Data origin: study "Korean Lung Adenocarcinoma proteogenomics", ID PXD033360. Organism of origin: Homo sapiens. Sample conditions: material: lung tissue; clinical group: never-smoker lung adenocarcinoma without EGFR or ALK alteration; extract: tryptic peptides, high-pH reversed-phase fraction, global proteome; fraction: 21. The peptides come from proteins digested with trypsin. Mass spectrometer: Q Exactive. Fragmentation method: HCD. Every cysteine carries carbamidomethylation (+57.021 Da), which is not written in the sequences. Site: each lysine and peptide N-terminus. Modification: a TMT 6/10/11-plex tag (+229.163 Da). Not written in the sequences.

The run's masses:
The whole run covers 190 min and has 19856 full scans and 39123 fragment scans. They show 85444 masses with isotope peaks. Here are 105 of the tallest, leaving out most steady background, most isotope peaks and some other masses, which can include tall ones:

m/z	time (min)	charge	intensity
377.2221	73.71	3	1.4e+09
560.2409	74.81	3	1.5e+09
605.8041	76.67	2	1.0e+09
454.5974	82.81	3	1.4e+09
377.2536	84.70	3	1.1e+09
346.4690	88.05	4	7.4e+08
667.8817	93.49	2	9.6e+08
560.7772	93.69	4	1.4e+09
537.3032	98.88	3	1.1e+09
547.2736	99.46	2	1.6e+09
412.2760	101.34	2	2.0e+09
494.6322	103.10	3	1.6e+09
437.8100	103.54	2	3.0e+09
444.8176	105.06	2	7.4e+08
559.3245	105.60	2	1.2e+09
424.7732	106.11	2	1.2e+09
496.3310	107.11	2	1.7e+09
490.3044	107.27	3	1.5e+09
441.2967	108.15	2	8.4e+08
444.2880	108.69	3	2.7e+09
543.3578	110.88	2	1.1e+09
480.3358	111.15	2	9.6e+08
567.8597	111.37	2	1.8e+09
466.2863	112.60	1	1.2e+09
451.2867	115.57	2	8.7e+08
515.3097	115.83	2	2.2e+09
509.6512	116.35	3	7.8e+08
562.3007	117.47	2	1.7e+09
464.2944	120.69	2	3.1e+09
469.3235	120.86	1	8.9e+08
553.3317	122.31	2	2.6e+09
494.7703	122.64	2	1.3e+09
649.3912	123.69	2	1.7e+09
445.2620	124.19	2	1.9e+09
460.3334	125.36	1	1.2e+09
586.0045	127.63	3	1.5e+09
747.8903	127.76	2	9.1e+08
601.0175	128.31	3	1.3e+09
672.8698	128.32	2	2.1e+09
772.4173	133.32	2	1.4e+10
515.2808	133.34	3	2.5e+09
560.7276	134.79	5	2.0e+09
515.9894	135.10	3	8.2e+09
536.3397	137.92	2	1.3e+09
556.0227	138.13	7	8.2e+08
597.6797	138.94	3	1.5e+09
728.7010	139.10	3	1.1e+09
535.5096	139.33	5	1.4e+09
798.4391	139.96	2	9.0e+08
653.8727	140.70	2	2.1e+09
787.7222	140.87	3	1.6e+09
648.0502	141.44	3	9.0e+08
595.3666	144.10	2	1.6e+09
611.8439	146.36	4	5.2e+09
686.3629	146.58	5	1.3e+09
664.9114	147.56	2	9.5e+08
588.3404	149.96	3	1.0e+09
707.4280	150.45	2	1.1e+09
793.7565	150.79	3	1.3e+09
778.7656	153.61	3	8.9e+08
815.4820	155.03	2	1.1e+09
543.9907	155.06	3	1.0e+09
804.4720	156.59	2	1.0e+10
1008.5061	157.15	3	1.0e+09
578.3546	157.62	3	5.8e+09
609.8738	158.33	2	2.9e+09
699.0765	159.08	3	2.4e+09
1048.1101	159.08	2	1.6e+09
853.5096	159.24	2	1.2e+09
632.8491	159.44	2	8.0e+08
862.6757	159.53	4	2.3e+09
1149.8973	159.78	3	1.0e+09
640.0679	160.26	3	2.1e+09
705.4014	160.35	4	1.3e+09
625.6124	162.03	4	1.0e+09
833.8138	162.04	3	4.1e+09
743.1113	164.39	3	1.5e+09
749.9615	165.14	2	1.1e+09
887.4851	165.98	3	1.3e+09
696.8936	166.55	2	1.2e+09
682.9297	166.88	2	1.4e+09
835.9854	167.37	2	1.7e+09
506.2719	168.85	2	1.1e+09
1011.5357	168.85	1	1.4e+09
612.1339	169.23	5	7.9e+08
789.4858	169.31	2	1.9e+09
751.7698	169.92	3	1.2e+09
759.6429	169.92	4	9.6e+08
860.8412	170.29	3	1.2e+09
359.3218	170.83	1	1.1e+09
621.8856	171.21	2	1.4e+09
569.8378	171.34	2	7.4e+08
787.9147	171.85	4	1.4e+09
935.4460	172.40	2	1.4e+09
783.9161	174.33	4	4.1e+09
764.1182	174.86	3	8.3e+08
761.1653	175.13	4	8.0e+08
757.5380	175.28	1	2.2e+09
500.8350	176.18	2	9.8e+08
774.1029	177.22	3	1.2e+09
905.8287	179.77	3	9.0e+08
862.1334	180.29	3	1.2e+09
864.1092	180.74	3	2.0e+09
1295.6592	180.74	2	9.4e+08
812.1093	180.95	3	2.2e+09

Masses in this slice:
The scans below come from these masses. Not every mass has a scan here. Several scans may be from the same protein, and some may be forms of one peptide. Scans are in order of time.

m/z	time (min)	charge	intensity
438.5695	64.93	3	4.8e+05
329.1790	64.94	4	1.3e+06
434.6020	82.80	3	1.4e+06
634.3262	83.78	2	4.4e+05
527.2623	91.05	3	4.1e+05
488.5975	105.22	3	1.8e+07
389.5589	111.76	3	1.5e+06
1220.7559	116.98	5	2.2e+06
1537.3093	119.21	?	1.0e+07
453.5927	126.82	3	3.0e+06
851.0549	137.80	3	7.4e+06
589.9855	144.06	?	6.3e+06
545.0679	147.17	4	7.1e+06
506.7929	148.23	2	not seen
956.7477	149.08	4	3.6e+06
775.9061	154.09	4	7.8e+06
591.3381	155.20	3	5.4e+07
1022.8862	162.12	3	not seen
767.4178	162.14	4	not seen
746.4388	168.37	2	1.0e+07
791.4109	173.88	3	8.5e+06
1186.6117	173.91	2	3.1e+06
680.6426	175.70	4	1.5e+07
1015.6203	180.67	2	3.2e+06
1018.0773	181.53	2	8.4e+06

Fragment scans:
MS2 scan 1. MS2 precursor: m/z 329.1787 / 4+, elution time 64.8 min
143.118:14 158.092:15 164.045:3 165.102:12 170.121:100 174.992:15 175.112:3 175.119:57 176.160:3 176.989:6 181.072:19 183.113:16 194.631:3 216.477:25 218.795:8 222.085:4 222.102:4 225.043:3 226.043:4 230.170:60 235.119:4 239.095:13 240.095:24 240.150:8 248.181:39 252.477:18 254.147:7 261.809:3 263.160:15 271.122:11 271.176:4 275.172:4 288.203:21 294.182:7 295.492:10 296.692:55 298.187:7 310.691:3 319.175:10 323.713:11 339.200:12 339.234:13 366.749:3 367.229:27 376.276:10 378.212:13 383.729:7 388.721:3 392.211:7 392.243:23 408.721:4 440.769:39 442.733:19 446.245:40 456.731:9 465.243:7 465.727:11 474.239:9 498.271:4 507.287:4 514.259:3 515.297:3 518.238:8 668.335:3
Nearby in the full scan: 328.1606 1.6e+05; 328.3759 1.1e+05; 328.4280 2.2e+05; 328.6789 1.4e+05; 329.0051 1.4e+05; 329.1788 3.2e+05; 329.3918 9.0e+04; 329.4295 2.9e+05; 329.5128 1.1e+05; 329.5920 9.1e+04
Matched peaks:
230.170 intact tag
175.119 y1
367.229 b1
288.203 y2
158.092 y1-17
339.234 a1
465.727 y7-17(2+)
319.175 b3-17(2+)
456.731 b5(2+)
474.239 y7(2+)
218.795 b3(3+)
392.211 b4(2+)
271.176 y2-17
408.721 y6(2+)
498.271 b2
514.259 y4-17
261.809 b4(3+)
What it could be: {"HMREENLR": "99%"}
Protein: Coiled-coil domain-containing protein 6 (CCDC6, Q16204)

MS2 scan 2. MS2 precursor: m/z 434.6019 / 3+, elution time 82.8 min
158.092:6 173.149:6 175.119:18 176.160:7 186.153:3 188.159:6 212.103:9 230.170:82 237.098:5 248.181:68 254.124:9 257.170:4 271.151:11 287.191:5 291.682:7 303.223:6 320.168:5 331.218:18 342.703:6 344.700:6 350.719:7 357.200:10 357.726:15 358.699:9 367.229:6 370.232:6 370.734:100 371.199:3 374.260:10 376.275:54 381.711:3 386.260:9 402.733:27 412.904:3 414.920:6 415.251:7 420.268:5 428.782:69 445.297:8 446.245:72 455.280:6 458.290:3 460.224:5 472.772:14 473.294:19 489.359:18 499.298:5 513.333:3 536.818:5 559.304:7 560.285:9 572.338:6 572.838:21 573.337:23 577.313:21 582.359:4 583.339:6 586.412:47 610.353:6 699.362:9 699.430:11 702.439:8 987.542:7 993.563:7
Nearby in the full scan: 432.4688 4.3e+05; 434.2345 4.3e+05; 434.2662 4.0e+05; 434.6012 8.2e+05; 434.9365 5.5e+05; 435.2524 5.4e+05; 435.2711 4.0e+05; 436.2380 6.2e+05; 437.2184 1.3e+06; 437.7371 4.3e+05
Matched peaks:
230.170 intact tag
446.245 b2
428.782 y5(2+)
376.275 y1
586.412 y3
489.359 y2
331.218 b1
699.362 b4-17
358.699 b4(2+)
560.285 b3
303.223 a1
420.268 y5-17(2+)
What it could be: {"TDNRPLK": "99%"}
Protein: Bromodomain adjacent to zinc finger domain protein 2A (BAZ2A, Q9UIF9)

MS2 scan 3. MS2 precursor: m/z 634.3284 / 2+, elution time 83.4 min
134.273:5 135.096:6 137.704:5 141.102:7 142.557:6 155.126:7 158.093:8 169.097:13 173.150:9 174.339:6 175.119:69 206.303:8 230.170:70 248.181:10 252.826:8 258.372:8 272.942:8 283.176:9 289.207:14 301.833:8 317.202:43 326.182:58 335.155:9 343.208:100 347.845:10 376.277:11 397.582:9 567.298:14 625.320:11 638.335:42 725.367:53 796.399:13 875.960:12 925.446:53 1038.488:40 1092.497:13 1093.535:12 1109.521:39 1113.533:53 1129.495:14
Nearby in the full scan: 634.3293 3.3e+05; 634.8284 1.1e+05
Matched peaks:
343.208 y3
230.170 intact tag
175.119 y1
326.182 y3-17
925.446 b7
725.367 b5
317.202 b1
638.335 b4
289.207 a1
567.298 b3
169.097 int PA
796.399 b6
1093.535 b9
625.320 parent-18(2+)
158.093 y1-17
141.102 int PA-28
What it could be: {"SYSASAEPAR": "99%"}
Protein: Enoyl-[acyl-carrier-protein] reductase, mitochondrial (MECR, Q9BV79)

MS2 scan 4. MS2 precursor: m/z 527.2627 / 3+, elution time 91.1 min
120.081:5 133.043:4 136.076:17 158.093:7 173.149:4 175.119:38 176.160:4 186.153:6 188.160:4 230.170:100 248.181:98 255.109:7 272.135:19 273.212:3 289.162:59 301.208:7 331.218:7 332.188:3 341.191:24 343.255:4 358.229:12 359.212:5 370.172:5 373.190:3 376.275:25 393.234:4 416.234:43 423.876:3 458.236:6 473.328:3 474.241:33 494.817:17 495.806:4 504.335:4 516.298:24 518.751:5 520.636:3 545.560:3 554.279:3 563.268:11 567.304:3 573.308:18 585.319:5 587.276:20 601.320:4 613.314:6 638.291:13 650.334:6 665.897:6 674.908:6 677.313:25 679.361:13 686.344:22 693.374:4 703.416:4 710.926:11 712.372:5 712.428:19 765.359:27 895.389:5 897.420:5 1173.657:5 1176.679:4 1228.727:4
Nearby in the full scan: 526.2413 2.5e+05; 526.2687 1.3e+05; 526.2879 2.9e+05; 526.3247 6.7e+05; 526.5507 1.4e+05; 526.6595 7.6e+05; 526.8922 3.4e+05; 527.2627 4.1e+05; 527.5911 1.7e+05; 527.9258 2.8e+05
Matched peaks: nothing assigned
What it could be: unassigned

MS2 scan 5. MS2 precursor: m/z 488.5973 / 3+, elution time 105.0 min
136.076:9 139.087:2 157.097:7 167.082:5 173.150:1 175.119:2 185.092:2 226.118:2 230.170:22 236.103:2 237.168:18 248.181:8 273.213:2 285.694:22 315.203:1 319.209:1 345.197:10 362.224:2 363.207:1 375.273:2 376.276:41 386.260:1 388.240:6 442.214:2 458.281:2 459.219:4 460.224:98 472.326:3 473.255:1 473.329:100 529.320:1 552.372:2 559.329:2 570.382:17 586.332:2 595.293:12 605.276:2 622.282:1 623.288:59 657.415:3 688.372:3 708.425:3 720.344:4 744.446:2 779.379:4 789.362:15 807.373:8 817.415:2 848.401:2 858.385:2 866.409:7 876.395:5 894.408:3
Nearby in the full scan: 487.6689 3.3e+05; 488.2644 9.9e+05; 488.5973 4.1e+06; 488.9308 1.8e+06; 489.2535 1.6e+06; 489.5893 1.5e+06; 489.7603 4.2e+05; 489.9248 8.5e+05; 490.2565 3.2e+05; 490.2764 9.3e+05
Matched peaks:
473.329 y2
460.224 b2
623.288 b3
376.276 y1
230.170 intact tag
285.694 y3(2+)
237.168 y2(2+)
570.382 y3
789.362 b5-18
595.293 a3
345.197 b1
136.076 immonium Y
807.373 b5
157.097 int PS-28
866.409 a6
876.395 b6-18
167.082 int PS-18
720.344 b4
779.379 a5
894.408 b6
657.415 y4
185.092 int PS
605.276 b3-18
744.446 y5
442.214 b2-18
552.372 y3-18
What it could be: {"DDYPSSPPK": "99%"}
Protein: SUMO-conjugating enzyme UBC9 (UBE2I, P63279)

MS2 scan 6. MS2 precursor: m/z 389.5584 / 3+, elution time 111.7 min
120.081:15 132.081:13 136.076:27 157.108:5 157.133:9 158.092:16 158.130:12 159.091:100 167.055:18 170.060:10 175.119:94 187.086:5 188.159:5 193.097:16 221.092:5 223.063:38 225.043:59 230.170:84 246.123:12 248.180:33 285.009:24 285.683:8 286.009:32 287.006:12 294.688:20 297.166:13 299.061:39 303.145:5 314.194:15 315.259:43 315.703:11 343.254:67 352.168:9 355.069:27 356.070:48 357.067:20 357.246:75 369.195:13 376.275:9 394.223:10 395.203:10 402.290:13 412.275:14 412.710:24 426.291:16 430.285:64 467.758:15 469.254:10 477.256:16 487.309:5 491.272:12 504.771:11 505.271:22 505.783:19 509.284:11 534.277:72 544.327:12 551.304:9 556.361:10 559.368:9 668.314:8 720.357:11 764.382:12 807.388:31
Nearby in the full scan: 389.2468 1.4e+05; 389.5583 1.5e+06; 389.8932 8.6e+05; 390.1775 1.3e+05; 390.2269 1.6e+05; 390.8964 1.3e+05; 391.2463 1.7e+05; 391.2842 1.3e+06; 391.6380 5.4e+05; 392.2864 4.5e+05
Matched peaks:
159.091 immonium W
175.119 y1
230.170 intact tag
534.277 y4-17
343.254 b1
430.285 b2
315.259 a1
807.388 y6-17
136.076 immonium Y
412.710 y6(2+)
193.097 int GY-28
158.092 y1-17
477.256 y3-17
314.194 y2-17
412.275 b2-18
402.290 a2
369.195 y5(2+)
720.357 y5-17
551.304 y4
157.108 y1-18
221.092 int GY
What it could be: {"LSWGYRR": "80%"}
Protein: Plasma alpha-L-fucosidase (FUCA2, Q9BTY2), if the peptide is right

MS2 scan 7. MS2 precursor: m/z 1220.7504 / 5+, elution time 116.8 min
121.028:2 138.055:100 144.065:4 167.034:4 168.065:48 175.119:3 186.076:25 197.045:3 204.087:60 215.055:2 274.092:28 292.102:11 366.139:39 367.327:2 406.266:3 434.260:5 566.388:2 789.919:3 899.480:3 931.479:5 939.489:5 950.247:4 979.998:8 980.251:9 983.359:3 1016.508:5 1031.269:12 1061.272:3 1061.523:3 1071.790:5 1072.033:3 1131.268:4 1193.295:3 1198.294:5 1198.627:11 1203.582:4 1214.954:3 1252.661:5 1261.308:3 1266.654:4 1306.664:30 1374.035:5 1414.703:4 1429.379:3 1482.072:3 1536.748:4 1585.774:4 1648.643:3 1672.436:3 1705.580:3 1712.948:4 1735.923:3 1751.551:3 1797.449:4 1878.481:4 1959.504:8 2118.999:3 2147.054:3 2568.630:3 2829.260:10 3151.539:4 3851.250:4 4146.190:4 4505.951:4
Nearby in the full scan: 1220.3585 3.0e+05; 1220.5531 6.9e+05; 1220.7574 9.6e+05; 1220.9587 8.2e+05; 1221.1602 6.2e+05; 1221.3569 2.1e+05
Matched peaks: nothing assigned
What it could be: no peptide assigned

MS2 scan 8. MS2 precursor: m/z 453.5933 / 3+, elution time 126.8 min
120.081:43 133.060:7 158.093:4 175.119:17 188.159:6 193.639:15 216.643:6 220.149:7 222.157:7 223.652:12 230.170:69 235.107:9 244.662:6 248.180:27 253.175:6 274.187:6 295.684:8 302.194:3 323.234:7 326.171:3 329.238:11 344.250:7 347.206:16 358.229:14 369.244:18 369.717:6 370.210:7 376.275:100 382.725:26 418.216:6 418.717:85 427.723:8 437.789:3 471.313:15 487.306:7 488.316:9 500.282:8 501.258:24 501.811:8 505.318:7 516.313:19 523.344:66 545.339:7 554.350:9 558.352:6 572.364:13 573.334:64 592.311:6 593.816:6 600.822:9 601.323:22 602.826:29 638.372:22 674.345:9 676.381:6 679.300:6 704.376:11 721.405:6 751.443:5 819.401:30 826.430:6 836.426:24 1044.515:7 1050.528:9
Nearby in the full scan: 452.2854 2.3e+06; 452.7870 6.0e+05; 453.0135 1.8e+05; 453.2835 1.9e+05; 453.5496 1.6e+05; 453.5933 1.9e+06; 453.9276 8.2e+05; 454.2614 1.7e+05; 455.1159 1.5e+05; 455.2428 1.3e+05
Matched peaks:
376.275 y1
418.717 b5(2+)
230.170 intact tag
523.344 y2
573.334 b3-17
120.081 immonium F
819.401 b5-17
836.426 b5
638.372 y3
516.313 b2-17
193.639 b1(2+)
704.376 b4-17
295.684 b3(2+)
826.430 y5
721.405 b4
What it could be: {"RFGMDFK": "99%"}
Protein: Interferon-induced, double-stranded RNA-activated protein kinase (EIF2AK2, P19525)

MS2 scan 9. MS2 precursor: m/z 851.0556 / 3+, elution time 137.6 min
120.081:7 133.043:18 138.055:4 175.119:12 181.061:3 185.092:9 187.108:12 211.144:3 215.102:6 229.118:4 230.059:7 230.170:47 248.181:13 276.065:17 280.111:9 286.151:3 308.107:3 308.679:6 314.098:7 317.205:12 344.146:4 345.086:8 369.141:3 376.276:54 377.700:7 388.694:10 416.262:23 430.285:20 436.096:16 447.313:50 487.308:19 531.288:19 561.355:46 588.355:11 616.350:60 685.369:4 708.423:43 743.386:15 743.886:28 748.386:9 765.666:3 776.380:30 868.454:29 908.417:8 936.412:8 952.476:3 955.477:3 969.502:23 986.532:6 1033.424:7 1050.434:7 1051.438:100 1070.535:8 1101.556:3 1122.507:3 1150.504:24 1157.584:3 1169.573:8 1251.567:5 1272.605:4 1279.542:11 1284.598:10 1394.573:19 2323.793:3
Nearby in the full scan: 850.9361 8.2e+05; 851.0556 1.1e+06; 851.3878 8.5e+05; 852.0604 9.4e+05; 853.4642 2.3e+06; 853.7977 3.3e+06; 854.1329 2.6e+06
Matched peaks:
1051.438 b7
616.350 b4
376.276 y1
447.313 y2
230.170 intact tag
561.355 y3
708.423 y4
776.380 b5
868.454 y5
1150.504 b8
969.502 y6
430.285 b2
487.308 b3
1394.573 b10
133.043 immonium C(cam)
276.065 int CD
436.096 int CCD
187.108 int DV-28
317.205 b1
588.355 a4
1279.542 b9
280.111 int CF-28
748.386 a5
908.417 a6
936.412 b6
120.081 immonium F
1033.424 b7-18
215.102 int DV
1272.605 y9
344.146 int DVE
229.118 int VE
1122.507 a8
952.476 y6-17
308.107 int CF
1157.584 y8
What it could be: {"SLGECCDVEDSTTCFNAK": "99%"}
Protein: Vitamin D-binding protein (GC, P02774)

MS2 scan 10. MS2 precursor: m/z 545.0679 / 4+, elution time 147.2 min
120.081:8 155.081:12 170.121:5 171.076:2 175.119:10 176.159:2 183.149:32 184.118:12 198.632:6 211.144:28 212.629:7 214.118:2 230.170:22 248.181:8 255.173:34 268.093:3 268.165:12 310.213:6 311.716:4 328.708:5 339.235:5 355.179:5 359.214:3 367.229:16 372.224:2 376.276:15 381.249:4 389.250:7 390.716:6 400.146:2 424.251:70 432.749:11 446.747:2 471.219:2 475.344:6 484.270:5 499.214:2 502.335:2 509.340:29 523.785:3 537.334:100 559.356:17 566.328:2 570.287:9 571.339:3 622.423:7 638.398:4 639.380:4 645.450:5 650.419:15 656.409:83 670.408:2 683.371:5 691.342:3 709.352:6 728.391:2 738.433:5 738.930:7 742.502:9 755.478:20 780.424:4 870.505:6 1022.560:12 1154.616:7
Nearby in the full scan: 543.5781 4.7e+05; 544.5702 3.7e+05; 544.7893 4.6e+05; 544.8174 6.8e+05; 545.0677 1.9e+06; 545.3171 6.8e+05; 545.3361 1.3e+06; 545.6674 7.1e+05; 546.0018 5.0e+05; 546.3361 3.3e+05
Matched peaks:
537.334 b3
656.409 y6
424.251 b2
183.149 int IP-28
509.340 a3
211.144 int IP
230.170 intact tag
755.478 y7
559.356 y5
367.229 b1
650.419 b4
268.165 int PGI
184.118 b1(2+)
155.081 int PG
175.119 y1
389.250 y3
212.629 b2(2+)
622.423 a4
1154.616 y11-64
310.213 int PLV
870.505 y8
339.235 a1
328.708 y6(2+)
639.380 y6-17
381.249 int GLIP
638.398 y6-18
214.118 int VN
372.224 y3-17
502.335 y4
What it could be: {"HGLIPLVNSM[+15.9949]DVPGILTR": "90%"}
Protein: Glutamyl-tRNA(Gln) amidotransferase subunit A, mitochondrial (QRSL1, Q9H0R6)

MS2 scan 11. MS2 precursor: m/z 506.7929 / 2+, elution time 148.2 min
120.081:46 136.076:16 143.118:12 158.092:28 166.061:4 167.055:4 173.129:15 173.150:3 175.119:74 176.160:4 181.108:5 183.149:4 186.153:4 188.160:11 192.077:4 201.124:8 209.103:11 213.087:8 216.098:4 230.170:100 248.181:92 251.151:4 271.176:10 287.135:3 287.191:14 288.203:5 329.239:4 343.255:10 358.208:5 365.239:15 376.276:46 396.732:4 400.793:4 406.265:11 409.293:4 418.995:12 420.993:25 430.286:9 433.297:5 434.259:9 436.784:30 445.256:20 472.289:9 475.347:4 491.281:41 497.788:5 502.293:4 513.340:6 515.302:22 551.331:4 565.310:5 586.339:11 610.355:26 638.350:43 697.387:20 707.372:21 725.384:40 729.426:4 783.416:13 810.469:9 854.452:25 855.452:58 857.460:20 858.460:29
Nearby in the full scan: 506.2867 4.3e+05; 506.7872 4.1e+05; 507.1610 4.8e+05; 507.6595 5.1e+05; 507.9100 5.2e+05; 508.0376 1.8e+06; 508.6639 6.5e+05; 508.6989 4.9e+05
Matched peaks:
230.170 intact tag
175.119 y1
120.081 immonium F
638.350 b4
491.281 b3
725.384 b5
158.092 y1-17
610.355 a4
707.372 b5-18
697.387 a5
287.191 b1
406.265 a2
271.176 y2-17
434.259 b2
358.208 y3-17
497.788 parent-18(2+)
288.203 y2
What it could be: {"GFGFSLR": "80%", "GFGFSIR": "15%"}
Protein: Membrane-associated guanylate kinase, WW and PDZ domain-containing protein 1 (MAGI1, Q96QZ7) (or a close relative)

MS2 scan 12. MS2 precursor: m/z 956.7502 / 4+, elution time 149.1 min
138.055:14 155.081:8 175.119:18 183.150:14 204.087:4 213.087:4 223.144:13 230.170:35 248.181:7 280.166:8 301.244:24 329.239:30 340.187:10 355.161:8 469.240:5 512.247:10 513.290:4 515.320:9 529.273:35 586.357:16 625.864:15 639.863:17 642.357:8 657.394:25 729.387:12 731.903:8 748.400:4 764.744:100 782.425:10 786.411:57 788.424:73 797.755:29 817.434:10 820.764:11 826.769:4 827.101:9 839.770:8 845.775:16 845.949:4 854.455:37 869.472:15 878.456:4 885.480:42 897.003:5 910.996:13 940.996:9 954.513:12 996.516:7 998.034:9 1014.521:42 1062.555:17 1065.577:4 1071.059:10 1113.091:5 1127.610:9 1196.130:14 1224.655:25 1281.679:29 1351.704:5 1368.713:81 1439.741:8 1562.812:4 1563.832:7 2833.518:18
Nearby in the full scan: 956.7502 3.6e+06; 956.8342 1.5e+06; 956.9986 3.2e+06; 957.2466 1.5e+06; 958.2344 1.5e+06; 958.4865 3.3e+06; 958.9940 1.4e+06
Matched peaks:
1368.713 y14
786.411 y8
885.480 y9
1014.521 y10
854.455 b15(2+)
529.273 y5
230.170 intact tag
329.239 b1
1281.679 y13
657.394 b4
1224.655 y12
301.244 a1
175.119 y1
1062.555 b19(2+)
639.863 b10(2+)
586.357 b3
869.472 b6
910.996 b16(2+)
954.513 b17(2+)
729.387 y7
512.247 y5-17
817.434 b14-17(2+)
782.425 b13(2+)
340.187 int PIE
998.034 b18(2+)
1127.610 y11
515.320 b2
1439.741 y15
355.161 int AAPD
731.903 b12(2+)
642.357 y6
155.081 int GP
996.516 y10-18
213.087 int PD
513.290 b7(2+)
1065.577 b8-17
845.949 b15-17(2+)
What it could be: {"VWAAPDRGPVPSTSGISSEM[+15.9949]LASGPIEVGSLPAGER picked at isotope +1": "90%"}
Protein: Ubiquitin carboxyl-terminal hydrolase 19 (USP19, O94966)

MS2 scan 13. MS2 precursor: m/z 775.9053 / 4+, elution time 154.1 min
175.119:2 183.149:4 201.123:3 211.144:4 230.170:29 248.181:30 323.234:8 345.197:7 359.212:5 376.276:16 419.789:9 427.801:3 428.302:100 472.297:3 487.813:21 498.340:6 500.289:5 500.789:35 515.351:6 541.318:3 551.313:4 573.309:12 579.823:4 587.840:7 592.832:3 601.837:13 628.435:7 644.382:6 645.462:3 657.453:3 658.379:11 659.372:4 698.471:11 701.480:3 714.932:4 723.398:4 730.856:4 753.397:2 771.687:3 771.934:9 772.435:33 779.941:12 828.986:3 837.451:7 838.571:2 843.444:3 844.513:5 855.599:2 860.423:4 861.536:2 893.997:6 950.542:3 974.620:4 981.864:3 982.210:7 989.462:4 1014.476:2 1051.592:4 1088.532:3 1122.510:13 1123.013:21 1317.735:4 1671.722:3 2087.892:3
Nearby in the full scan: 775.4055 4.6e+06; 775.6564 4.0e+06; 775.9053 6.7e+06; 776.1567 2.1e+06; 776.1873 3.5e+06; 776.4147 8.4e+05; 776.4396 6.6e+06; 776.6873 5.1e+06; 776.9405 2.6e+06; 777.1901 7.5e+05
Matched peaks:
428.302 y5(2+)
230.170 intact tag
1123.013 b18(2+) M+1
376.276 y1
1122.510 b18(2+)
573.309 b3
419.789 y5-17(2+)
323.234 y3(2+)
345.197 b1
628.435 y3-17
515.351 y2-17
989.462 b7
860.423 b6
730.856 b11(2+)
645.462 y3
1088.532 b8
855.599 y5
1014.476 b16(2+)
838.571 y5-17
What it could be: {"DLDTGEEVTRDFAYGETDPLIRK picked at isotope +2": "90%"}
Protein: Tubulin--tyrosine ligase-like protein 12 (TTLL12, Q14166)

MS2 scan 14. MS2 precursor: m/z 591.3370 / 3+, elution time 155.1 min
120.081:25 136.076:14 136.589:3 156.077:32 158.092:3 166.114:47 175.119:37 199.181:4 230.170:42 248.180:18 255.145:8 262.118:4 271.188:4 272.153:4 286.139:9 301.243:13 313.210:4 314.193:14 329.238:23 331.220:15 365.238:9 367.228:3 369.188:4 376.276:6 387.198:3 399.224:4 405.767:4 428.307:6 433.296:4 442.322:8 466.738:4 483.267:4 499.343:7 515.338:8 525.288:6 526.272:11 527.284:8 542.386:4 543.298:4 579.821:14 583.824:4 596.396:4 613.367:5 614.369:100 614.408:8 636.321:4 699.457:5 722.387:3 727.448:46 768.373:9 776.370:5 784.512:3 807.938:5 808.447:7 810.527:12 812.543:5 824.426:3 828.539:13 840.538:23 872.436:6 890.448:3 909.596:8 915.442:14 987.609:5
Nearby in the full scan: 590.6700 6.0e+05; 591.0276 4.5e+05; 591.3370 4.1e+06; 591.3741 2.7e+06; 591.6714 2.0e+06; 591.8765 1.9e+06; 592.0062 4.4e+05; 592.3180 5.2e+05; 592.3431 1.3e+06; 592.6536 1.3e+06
Matched peaks:
614.369 b4
166.114 y2(2+)
727.448 b5
230.170 intact tag
175.119 y1
120.081 immonium F
840.538 b6
329.238 b1
331.220 y2
579.821 y9(2+)
314.193 y2-17
915.442 y7-17
301.243 a1
526.272 y4-17
286.139 int LGD
768.373 y6-17
442.322 b2
499.343 b3
525.288 y4-18
699.457 a5
987.609 b7
812.543 a6
272.153 y4(2+)
313.210 y2-18
369.188 int PDR
262.118 int FN
466.738 y7(2+)
543.298 y4
399.224 int LGDL
722.387 y12(2+)
158.092 y1-17
What it could be: {"VLGDLIFNQPDRR": "99%"}
Protein: Dephospho-CoA kinase domain-containing protein (DCAKD, Q8WVC6)

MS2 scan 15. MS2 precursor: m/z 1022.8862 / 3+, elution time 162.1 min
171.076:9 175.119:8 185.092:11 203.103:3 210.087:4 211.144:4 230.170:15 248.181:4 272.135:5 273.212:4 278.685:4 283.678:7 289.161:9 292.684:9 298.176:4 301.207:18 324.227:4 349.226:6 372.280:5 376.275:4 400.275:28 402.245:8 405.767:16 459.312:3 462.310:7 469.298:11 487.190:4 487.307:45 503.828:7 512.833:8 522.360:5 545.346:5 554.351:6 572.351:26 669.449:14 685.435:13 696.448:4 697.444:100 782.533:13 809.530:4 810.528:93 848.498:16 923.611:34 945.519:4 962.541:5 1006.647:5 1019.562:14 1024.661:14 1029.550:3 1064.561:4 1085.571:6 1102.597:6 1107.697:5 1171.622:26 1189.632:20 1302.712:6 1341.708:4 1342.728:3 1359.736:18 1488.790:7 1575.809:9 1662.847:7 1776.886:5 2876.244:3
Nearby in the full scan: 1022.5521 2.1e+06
Matched peaks:
697.444 b5
810.528 b6
487.307 b3
923.611 b7
400.275 b2
572.351 y5
1189.632 y11-64
301.207 b1
1359.736 y13-64
848.498 y7
230.170 intact tag
1024.661 b8
1019.562 y9
669.449 a5
685.435 y6
782.533 a6
185.092 int SP
469.298 b3-18
1575.809 y15-64
289.161 y2
402.245 y3
175.119 y1
1662.847 y16-64
1102.597 y10-64
1302.712 y12-64
1107.697 b9-18
272.135 y2-17
372.280 a2
962.541 y8
1776.886 y17-64
1006.647 b8-18
273.212 a1
211.144 int PL
298.176 int SPL
945.519 y8-17
324.227 int PLL
459.312 a3
203.103 int TT
What it could be: {"AVSPLLLTTTNSSEGLSM[+15.9949]GNYIGLINR": "99%"}
Protein: Interferon-induced, double-stranded RNA-activated protein kinase (EIF2AK2, P19525)

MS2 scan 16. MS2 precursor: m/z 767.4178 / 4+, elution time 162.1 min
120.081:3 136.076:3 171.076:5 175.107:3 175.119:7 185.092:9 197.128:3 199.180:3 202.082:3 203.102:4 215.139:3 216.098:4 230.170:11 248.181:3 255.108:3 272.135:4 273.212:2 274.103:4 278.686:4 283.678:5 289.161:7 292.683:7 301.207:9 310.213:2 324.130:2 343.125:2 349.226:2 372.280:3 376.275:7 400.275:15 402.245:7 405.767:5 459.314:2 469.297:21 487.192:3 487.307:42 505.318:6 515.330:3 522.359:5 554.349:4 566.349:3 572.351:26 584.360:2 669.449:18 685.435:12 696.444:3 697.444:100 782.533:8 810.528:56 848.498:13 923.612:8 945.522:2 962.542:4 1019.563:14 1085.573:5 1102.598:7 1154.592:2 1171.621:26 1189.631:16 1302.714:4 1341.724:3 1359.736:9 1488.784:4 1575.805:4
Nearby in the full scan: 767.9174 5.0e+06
Same neutral mass as scan 15, at another charge and at about the same time. Recurring here: that scan's y1, y2, y3, y5, y6, y7, y8 and y9.
Matched peaks:
697.444 b5
810.528 b6
487.307 b3
572.351 y5
469.297 b3-18
669.449 a5
1189.631 y11-64
400.275 b2
1019.563 y9
848.498 y7
685.435 y6
230.170 intact tag
185.092 int SP
1359.736 y13-64
301.207 b1
782.533 a6
923.612 b7
402.245 y3
1102.598 y10-64
289.161 y2
175.119 y1
1575.805 y15-64
272.135 y2-17
1302.714 y12-64
1488.784 y14-64
962.542 y8
274.103 int SEG
216.098 int TN
203.102 int TT
175.107 int TT-28
372.280 a2
202.082 int NS
136.076 immonium Y
215.139 int LT
197.128 int LT-18
515.330 y4
566.349 b4-18
273.212 a1
459.314 a3
584.360 b4
945.522 y8-17
What it could be: {"AVSPLLLTTTNSSEGLSM[+15.9949]GNYIGLINR": "90%"}
Protein: Interferon-induced, double-stranded RNA-activated protein kinase (EIF2AK2, P19525)

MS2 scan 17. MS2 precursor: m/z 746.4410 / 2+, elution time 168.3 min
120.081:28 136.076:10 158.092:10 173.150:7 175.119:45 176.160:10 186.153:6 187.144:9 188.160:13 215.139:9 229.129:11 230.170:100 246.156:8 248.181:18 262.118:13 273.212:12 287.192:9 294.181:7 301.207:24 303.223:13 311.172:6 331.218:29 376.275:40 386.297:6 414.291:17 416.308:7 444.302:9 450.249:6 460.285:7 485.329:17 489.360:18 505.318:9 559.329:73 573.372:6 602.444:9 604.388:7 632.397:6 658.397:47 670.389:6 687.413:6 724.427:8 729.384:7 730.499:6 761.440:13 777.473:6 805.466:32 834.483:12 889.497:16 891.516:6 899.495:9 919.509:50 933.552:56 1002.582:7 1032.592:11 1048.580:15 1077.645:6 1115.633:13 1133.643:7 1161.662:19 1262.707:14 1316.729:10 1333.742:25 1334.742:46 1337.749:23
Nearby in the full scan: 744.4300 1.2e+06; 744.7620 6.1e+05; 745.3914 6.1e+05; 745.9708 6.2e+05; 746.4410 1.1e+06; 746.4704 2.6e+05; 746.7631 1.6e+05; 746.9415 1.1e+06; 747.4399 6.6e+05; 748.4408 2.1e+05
Matched peaks:
230.170 intact tag
559.329 b3
933.552 y8
919.509 b6
658.397 b4
175.119 y1
805.466 b5
331.218 b1
120.081 immonium F
1161.662 y10
1048.580 y9
303.223 a1
1115.633 b8-18
262.118 int FN
834.483 y7
229.129 y2-17
1032.592 b7
158.092 y1-17
215.139 int IT
287.192 y5(2+)
444.302 b2
187.144 int IT-28
246.156 y2
1133.643 b8
460.285 y4
416.308 a2
891.516 a6
687.413 y6
573.372 y5
777.473 a5
670.389 y6-17
What it could be: {"TLDVFNITIAR": "99%"}
Protein: Intermembrane lipid transfer protein VPS13A (VPS13A, Q96RL7)

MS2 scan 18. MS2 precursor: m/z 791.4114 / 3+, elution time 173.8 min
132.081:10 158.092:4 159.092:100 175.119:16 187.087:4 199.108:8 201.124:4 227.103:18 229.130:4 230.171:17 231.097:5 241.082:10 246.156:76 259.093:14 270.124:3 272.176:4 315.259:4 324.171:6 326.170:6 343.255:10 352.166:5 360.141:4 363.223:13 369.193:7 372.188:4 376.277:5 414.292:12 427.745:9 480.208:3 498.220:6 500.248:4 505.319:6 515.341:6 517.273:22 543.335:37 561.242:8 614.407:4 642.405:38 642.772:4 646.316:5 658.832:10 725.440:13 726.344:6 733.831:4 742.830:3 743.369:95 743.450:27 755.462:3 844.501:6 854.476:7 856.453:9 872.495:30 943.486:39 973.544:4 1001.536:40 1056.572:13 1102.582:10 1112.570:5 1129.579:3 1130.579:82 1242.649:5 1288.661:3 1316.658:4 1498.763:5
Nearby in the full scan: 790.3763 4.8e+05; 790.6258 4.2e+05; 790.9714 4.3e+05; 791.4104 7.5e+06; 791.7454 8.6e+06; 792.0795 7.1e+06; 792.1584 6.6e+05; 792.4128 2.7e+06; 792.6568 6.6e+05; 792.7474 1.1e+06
Matched peaks:
159.092 immonium W
743.369 y7
1130.579 b8
246.156 y2
1001.536 b7
943.486 y9
642.405 b4
543.335 b3
872.495 b6
743.450 b5
517.273 y5
227.103 int PE
230.171 intact tag
175.119 y1
259.093 int EE
1056.572 y10
725.440 b5-18
414.292 b2
343.255 b1
241.082 int EE-18
1102.582 a8
856.453 y8
199.108 int PE-28
854.476 b6-18
515.341 a3
326.170 int PEV
726.344 y7-17
844.501 a6
498.220 int PEVGD
646.316 y6
1498.763 b11-18
231.097 int TE
1242.649 y11
1112.570 b8-18
229.130 y2-17
973.544 a7
1316.658 b9
315.259 a1
201.124 int VT
360.141 int TEE
158.092 y1-17
614.407 a4
372.188 y7(2+)
500.248 y5-17
1288.661 a9
What it could be: {"LAEVTEEEWLSIPEVGDAR": "99%"}
Protein: Pre-mRNA-processing factor 6 (PRPF6, O94906)

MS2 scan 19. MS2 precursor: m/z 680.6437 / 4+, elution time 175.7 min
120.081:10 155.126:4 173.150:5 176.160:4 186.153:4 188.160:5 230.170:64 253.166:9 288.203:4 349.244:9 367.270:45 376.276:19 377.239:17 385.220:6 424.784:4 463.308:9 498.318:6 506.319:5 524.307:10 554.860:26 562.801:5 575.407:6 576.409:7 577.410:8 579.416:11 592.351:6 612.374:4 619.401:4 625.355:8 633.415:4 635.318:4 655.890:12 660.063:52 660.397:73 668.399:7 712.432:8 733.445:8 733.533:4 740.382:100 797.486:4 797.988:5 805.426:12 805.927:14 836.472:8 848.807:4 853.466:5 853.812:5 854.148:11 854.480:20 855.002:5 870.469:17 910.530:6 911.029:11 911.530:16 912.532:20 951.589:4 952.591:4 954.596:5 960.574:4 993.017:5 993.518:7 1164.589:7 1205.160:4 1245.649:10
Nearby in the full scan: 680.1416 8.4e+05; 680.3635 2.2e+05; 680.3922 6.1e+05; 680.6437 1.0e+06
Matched peaks:
740.382 b4
660.397 y13(3+) M+1
230.170 intact tag
660.063 y13(3+)
367.270 y2(2+)
554.860 y5(2+)
376.276 y1
377.239 b1
805.927 b12(2+) M+1
805.426 b12(2+)
655.890 y7(2+)
120.081 immonium F
524.307 b2
349.244 a1
625.355 b3
712.432 y8(2+)
733.445 int IFDK
993.518 b15(2+) M+1
1164.589 b8-17
498.318 y4(2+)
385.220 int DLR
562.801 b7(2+)
993.017 b15(2+)
853.466 b5
855.002 y11(2+)
797.988 y10(2+) M+1
797.486 y10(2+)
733.533 y2
612.374 y6(2+)
424.784 y3(2+)
What it could be: {"FFTDLRDGIISDIFDKK picked at isotope +2": "99%"}
Protein: Interferon-induced, double-stranded RNA-activated protein kinase (EIF2AK2, P19525)

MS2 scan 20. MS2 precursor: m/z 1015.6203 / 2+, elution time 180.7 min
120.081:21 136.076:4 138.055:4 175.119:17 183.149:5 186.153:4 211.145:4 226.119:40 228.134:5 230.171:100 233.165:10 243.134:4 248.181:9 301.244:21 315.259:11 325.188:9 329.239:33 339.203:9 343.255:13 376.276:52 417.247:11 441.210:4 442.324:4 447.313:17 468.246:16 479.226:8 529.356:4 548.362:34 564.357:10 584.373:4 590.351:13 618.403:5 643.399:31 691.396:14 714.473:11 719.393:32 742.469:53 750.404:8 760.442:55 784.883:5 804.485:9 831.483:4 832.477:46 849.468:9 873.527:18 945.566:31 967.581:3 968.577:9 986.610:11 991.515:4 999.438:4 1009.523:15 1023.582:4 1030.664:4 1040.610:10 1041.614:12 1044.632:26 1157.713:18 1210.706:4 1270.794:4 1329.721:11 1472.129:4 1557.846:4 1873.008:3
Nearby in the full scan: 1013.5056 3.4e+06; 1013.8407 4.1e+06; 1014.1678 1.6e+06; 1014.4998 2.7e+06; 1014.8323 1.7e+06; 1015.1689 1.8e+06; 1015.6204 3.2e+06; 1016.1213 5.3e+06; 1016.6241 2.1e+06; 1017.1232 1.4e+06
Matched peaks:
230.171 intact tag
760.442 y5
376.276 y1
832.477 b5
548.362 y3
329.239 b1
719.393 b4
945.566 b6
1044.632 b7
301.244 a1
120.081 immonium F
1157.713 b8
873.527 y6
447.313 y2
691.396 a4
590.351 b3
986.610 y7
804.485 a5
183.149 int LP-28
243.134 int EL
211.145 int LP
1270.794 b9
What it could be: {"VFNELLVLLPDTAK": "99%"}
Protein: E3 ubiquitin-protein ligase ZNF598 (ZNF598, Q86UK7)

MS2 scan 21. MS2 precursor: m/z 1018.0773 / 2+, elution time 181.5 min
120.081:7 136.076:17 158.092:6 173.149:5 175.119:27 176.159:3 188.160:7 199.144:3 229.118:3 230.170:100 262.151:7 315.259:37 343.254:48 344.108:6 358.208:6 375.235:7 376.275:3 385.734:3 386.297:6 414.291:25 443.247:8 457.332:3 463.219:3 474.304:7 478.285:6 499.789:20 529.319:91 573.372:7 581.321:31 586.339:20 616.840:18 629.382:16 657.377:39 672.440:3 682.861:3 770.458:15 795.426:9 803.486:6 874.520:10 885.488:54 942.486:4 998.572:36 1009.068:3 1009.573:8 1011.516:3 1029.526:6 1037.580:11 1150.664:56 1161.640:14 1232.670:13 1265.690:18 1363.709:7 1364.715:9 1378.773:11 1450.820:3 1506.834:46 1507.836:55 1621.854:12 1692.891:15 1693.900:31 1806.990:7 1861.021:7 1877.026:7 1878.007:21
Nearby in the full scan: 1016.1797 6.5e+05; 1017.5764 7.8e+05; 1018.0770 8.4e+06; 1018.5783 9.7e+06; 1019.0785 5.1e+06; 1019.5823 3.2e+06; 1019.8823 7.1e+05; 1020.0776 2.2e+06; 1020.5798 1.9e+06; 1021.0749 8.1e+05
Matched peaks:
230.170 intact tag
529.319 b3
1150.664 y10
1507.836 y14 M+1
885.488 b7
343.254 b1
1506.834 y14
657.377 b5
315.259 a1
998.572 b8
175.119 y1
414.291 b2
586.339 b4
1265.690 y11
136.076 immonium Y
629.382 a5
770.458 b6
1692.891 y16
1161.640 b9
1232.670 b10
1621.854 y15
1037.580 y9
1378.773 y12
874.520 y8
1364.715 b11 M+1
474.304 y4
573.372 y5
1861.021 b16
1363.709 b11
262.151 y2
375.235 y3
358.208 y3-17
158.092 y1-17
803.486 y7
386.297 a2
463.219 int DLYA
672.440 y6
229.118 int ID
199.144 int VV
1009.068 parent-18(2+)
What it could be: {"LADGAIDLYAMVVVLSR": "99%"}
Protein: Very long-chain specific acyl-CoA dehydrogenase, mitochondrial (ACADVL, P49748)

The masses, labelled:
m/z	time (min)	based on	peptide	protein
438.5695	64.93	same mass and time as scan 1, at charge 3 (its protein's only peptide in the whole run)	HMREENLR	CCDC6 (rests on one peptide)
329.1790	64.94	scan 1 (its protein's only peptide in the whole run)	HMREENLR	CCDC6 (rests on one peptide)
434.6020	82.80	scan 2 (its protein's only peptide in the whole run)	TDNRPLK	BAZ2A (rests on one peptide)
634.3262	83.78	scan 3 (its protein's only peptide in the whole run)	SYSASAEPAR	MECR (rests on one peptide)
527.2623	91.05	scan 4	unassigned	-
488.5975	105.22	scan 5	DDYPSSPPK	UBE2I
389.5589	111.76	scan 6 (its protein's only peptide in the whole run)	LSWGYRR (uncertain)	FUCA2, if the peptide is right (rests on one peptide)
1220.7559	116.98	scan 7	unassigned	-
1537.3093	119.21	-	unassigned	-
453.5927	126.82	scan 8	RFGMDFK	EIF2AK2
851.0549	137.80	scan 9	SLGECCDVEDSTTCFNAK	GC
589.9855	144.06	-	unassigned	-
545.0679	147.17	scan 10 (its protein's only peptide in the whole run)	HGLIPLVNSM[+15.9949]DVPGILTR	QRSL1 (rests on one peptide)
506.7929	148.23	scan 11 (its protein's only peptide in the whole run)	GFGFSLR (I or L uncertain)	MAGI1 (or a close relative) (rests on one peptide)
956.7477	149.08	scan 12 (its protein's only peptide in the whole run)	VWAAPDRGPVPSTSGISSEM[+15.9949]LASGPIEVGSLPAGER picked at isotope +1	USP19 (rests on one peptide)
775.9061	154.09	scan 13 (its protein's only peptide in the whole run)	DLDTGEEVTRDFAYGETDPLIRK picked at isotope +2	TTLL12 (rests on one peptide)
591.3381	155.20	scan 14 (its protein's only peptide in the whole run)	VLGDLIFNQPDRR	DCAKD (rests on one peptide)
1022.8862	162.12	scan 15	AVSPLLLTTTNSSEGLSM[+15.9949]GNYIGLINR	EIF2AK2
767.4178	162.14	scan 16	AVSPLLLTTTNSSEGLSM[+15.9949]GNYIGLINR	EIF2AK2
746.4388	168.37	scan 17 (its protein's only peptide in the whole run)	TLDVFNITIAR	VPS13A (rests on one peptide)
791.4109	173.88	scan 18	LAEVTEEEWLSIPEVGDAR	PRPF6
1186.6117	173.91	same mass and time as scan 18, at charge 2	LAEVTEEEWLSIPEVGDAR	PRPF6
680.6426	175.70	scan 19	FFTDLRDGIISDIFDKK picked at isotope +2	EIF2AK2
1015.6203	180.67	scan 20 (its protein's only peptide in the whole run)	VFNELLVLLPDTAK	ZNF598 (rests on one peptide)
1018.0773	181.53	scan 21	LADGAIDLYAMVVVLSR	ACADVL

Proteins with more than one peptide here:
- Scans 8, 15, 16 and 19: 3 peptides of Interferon-induced, double-stranded RNA-activated protein kinase (EIF2AK2, P19525). These scans cover residues 81-107, 262-268 and 494-510 of its 551 residues.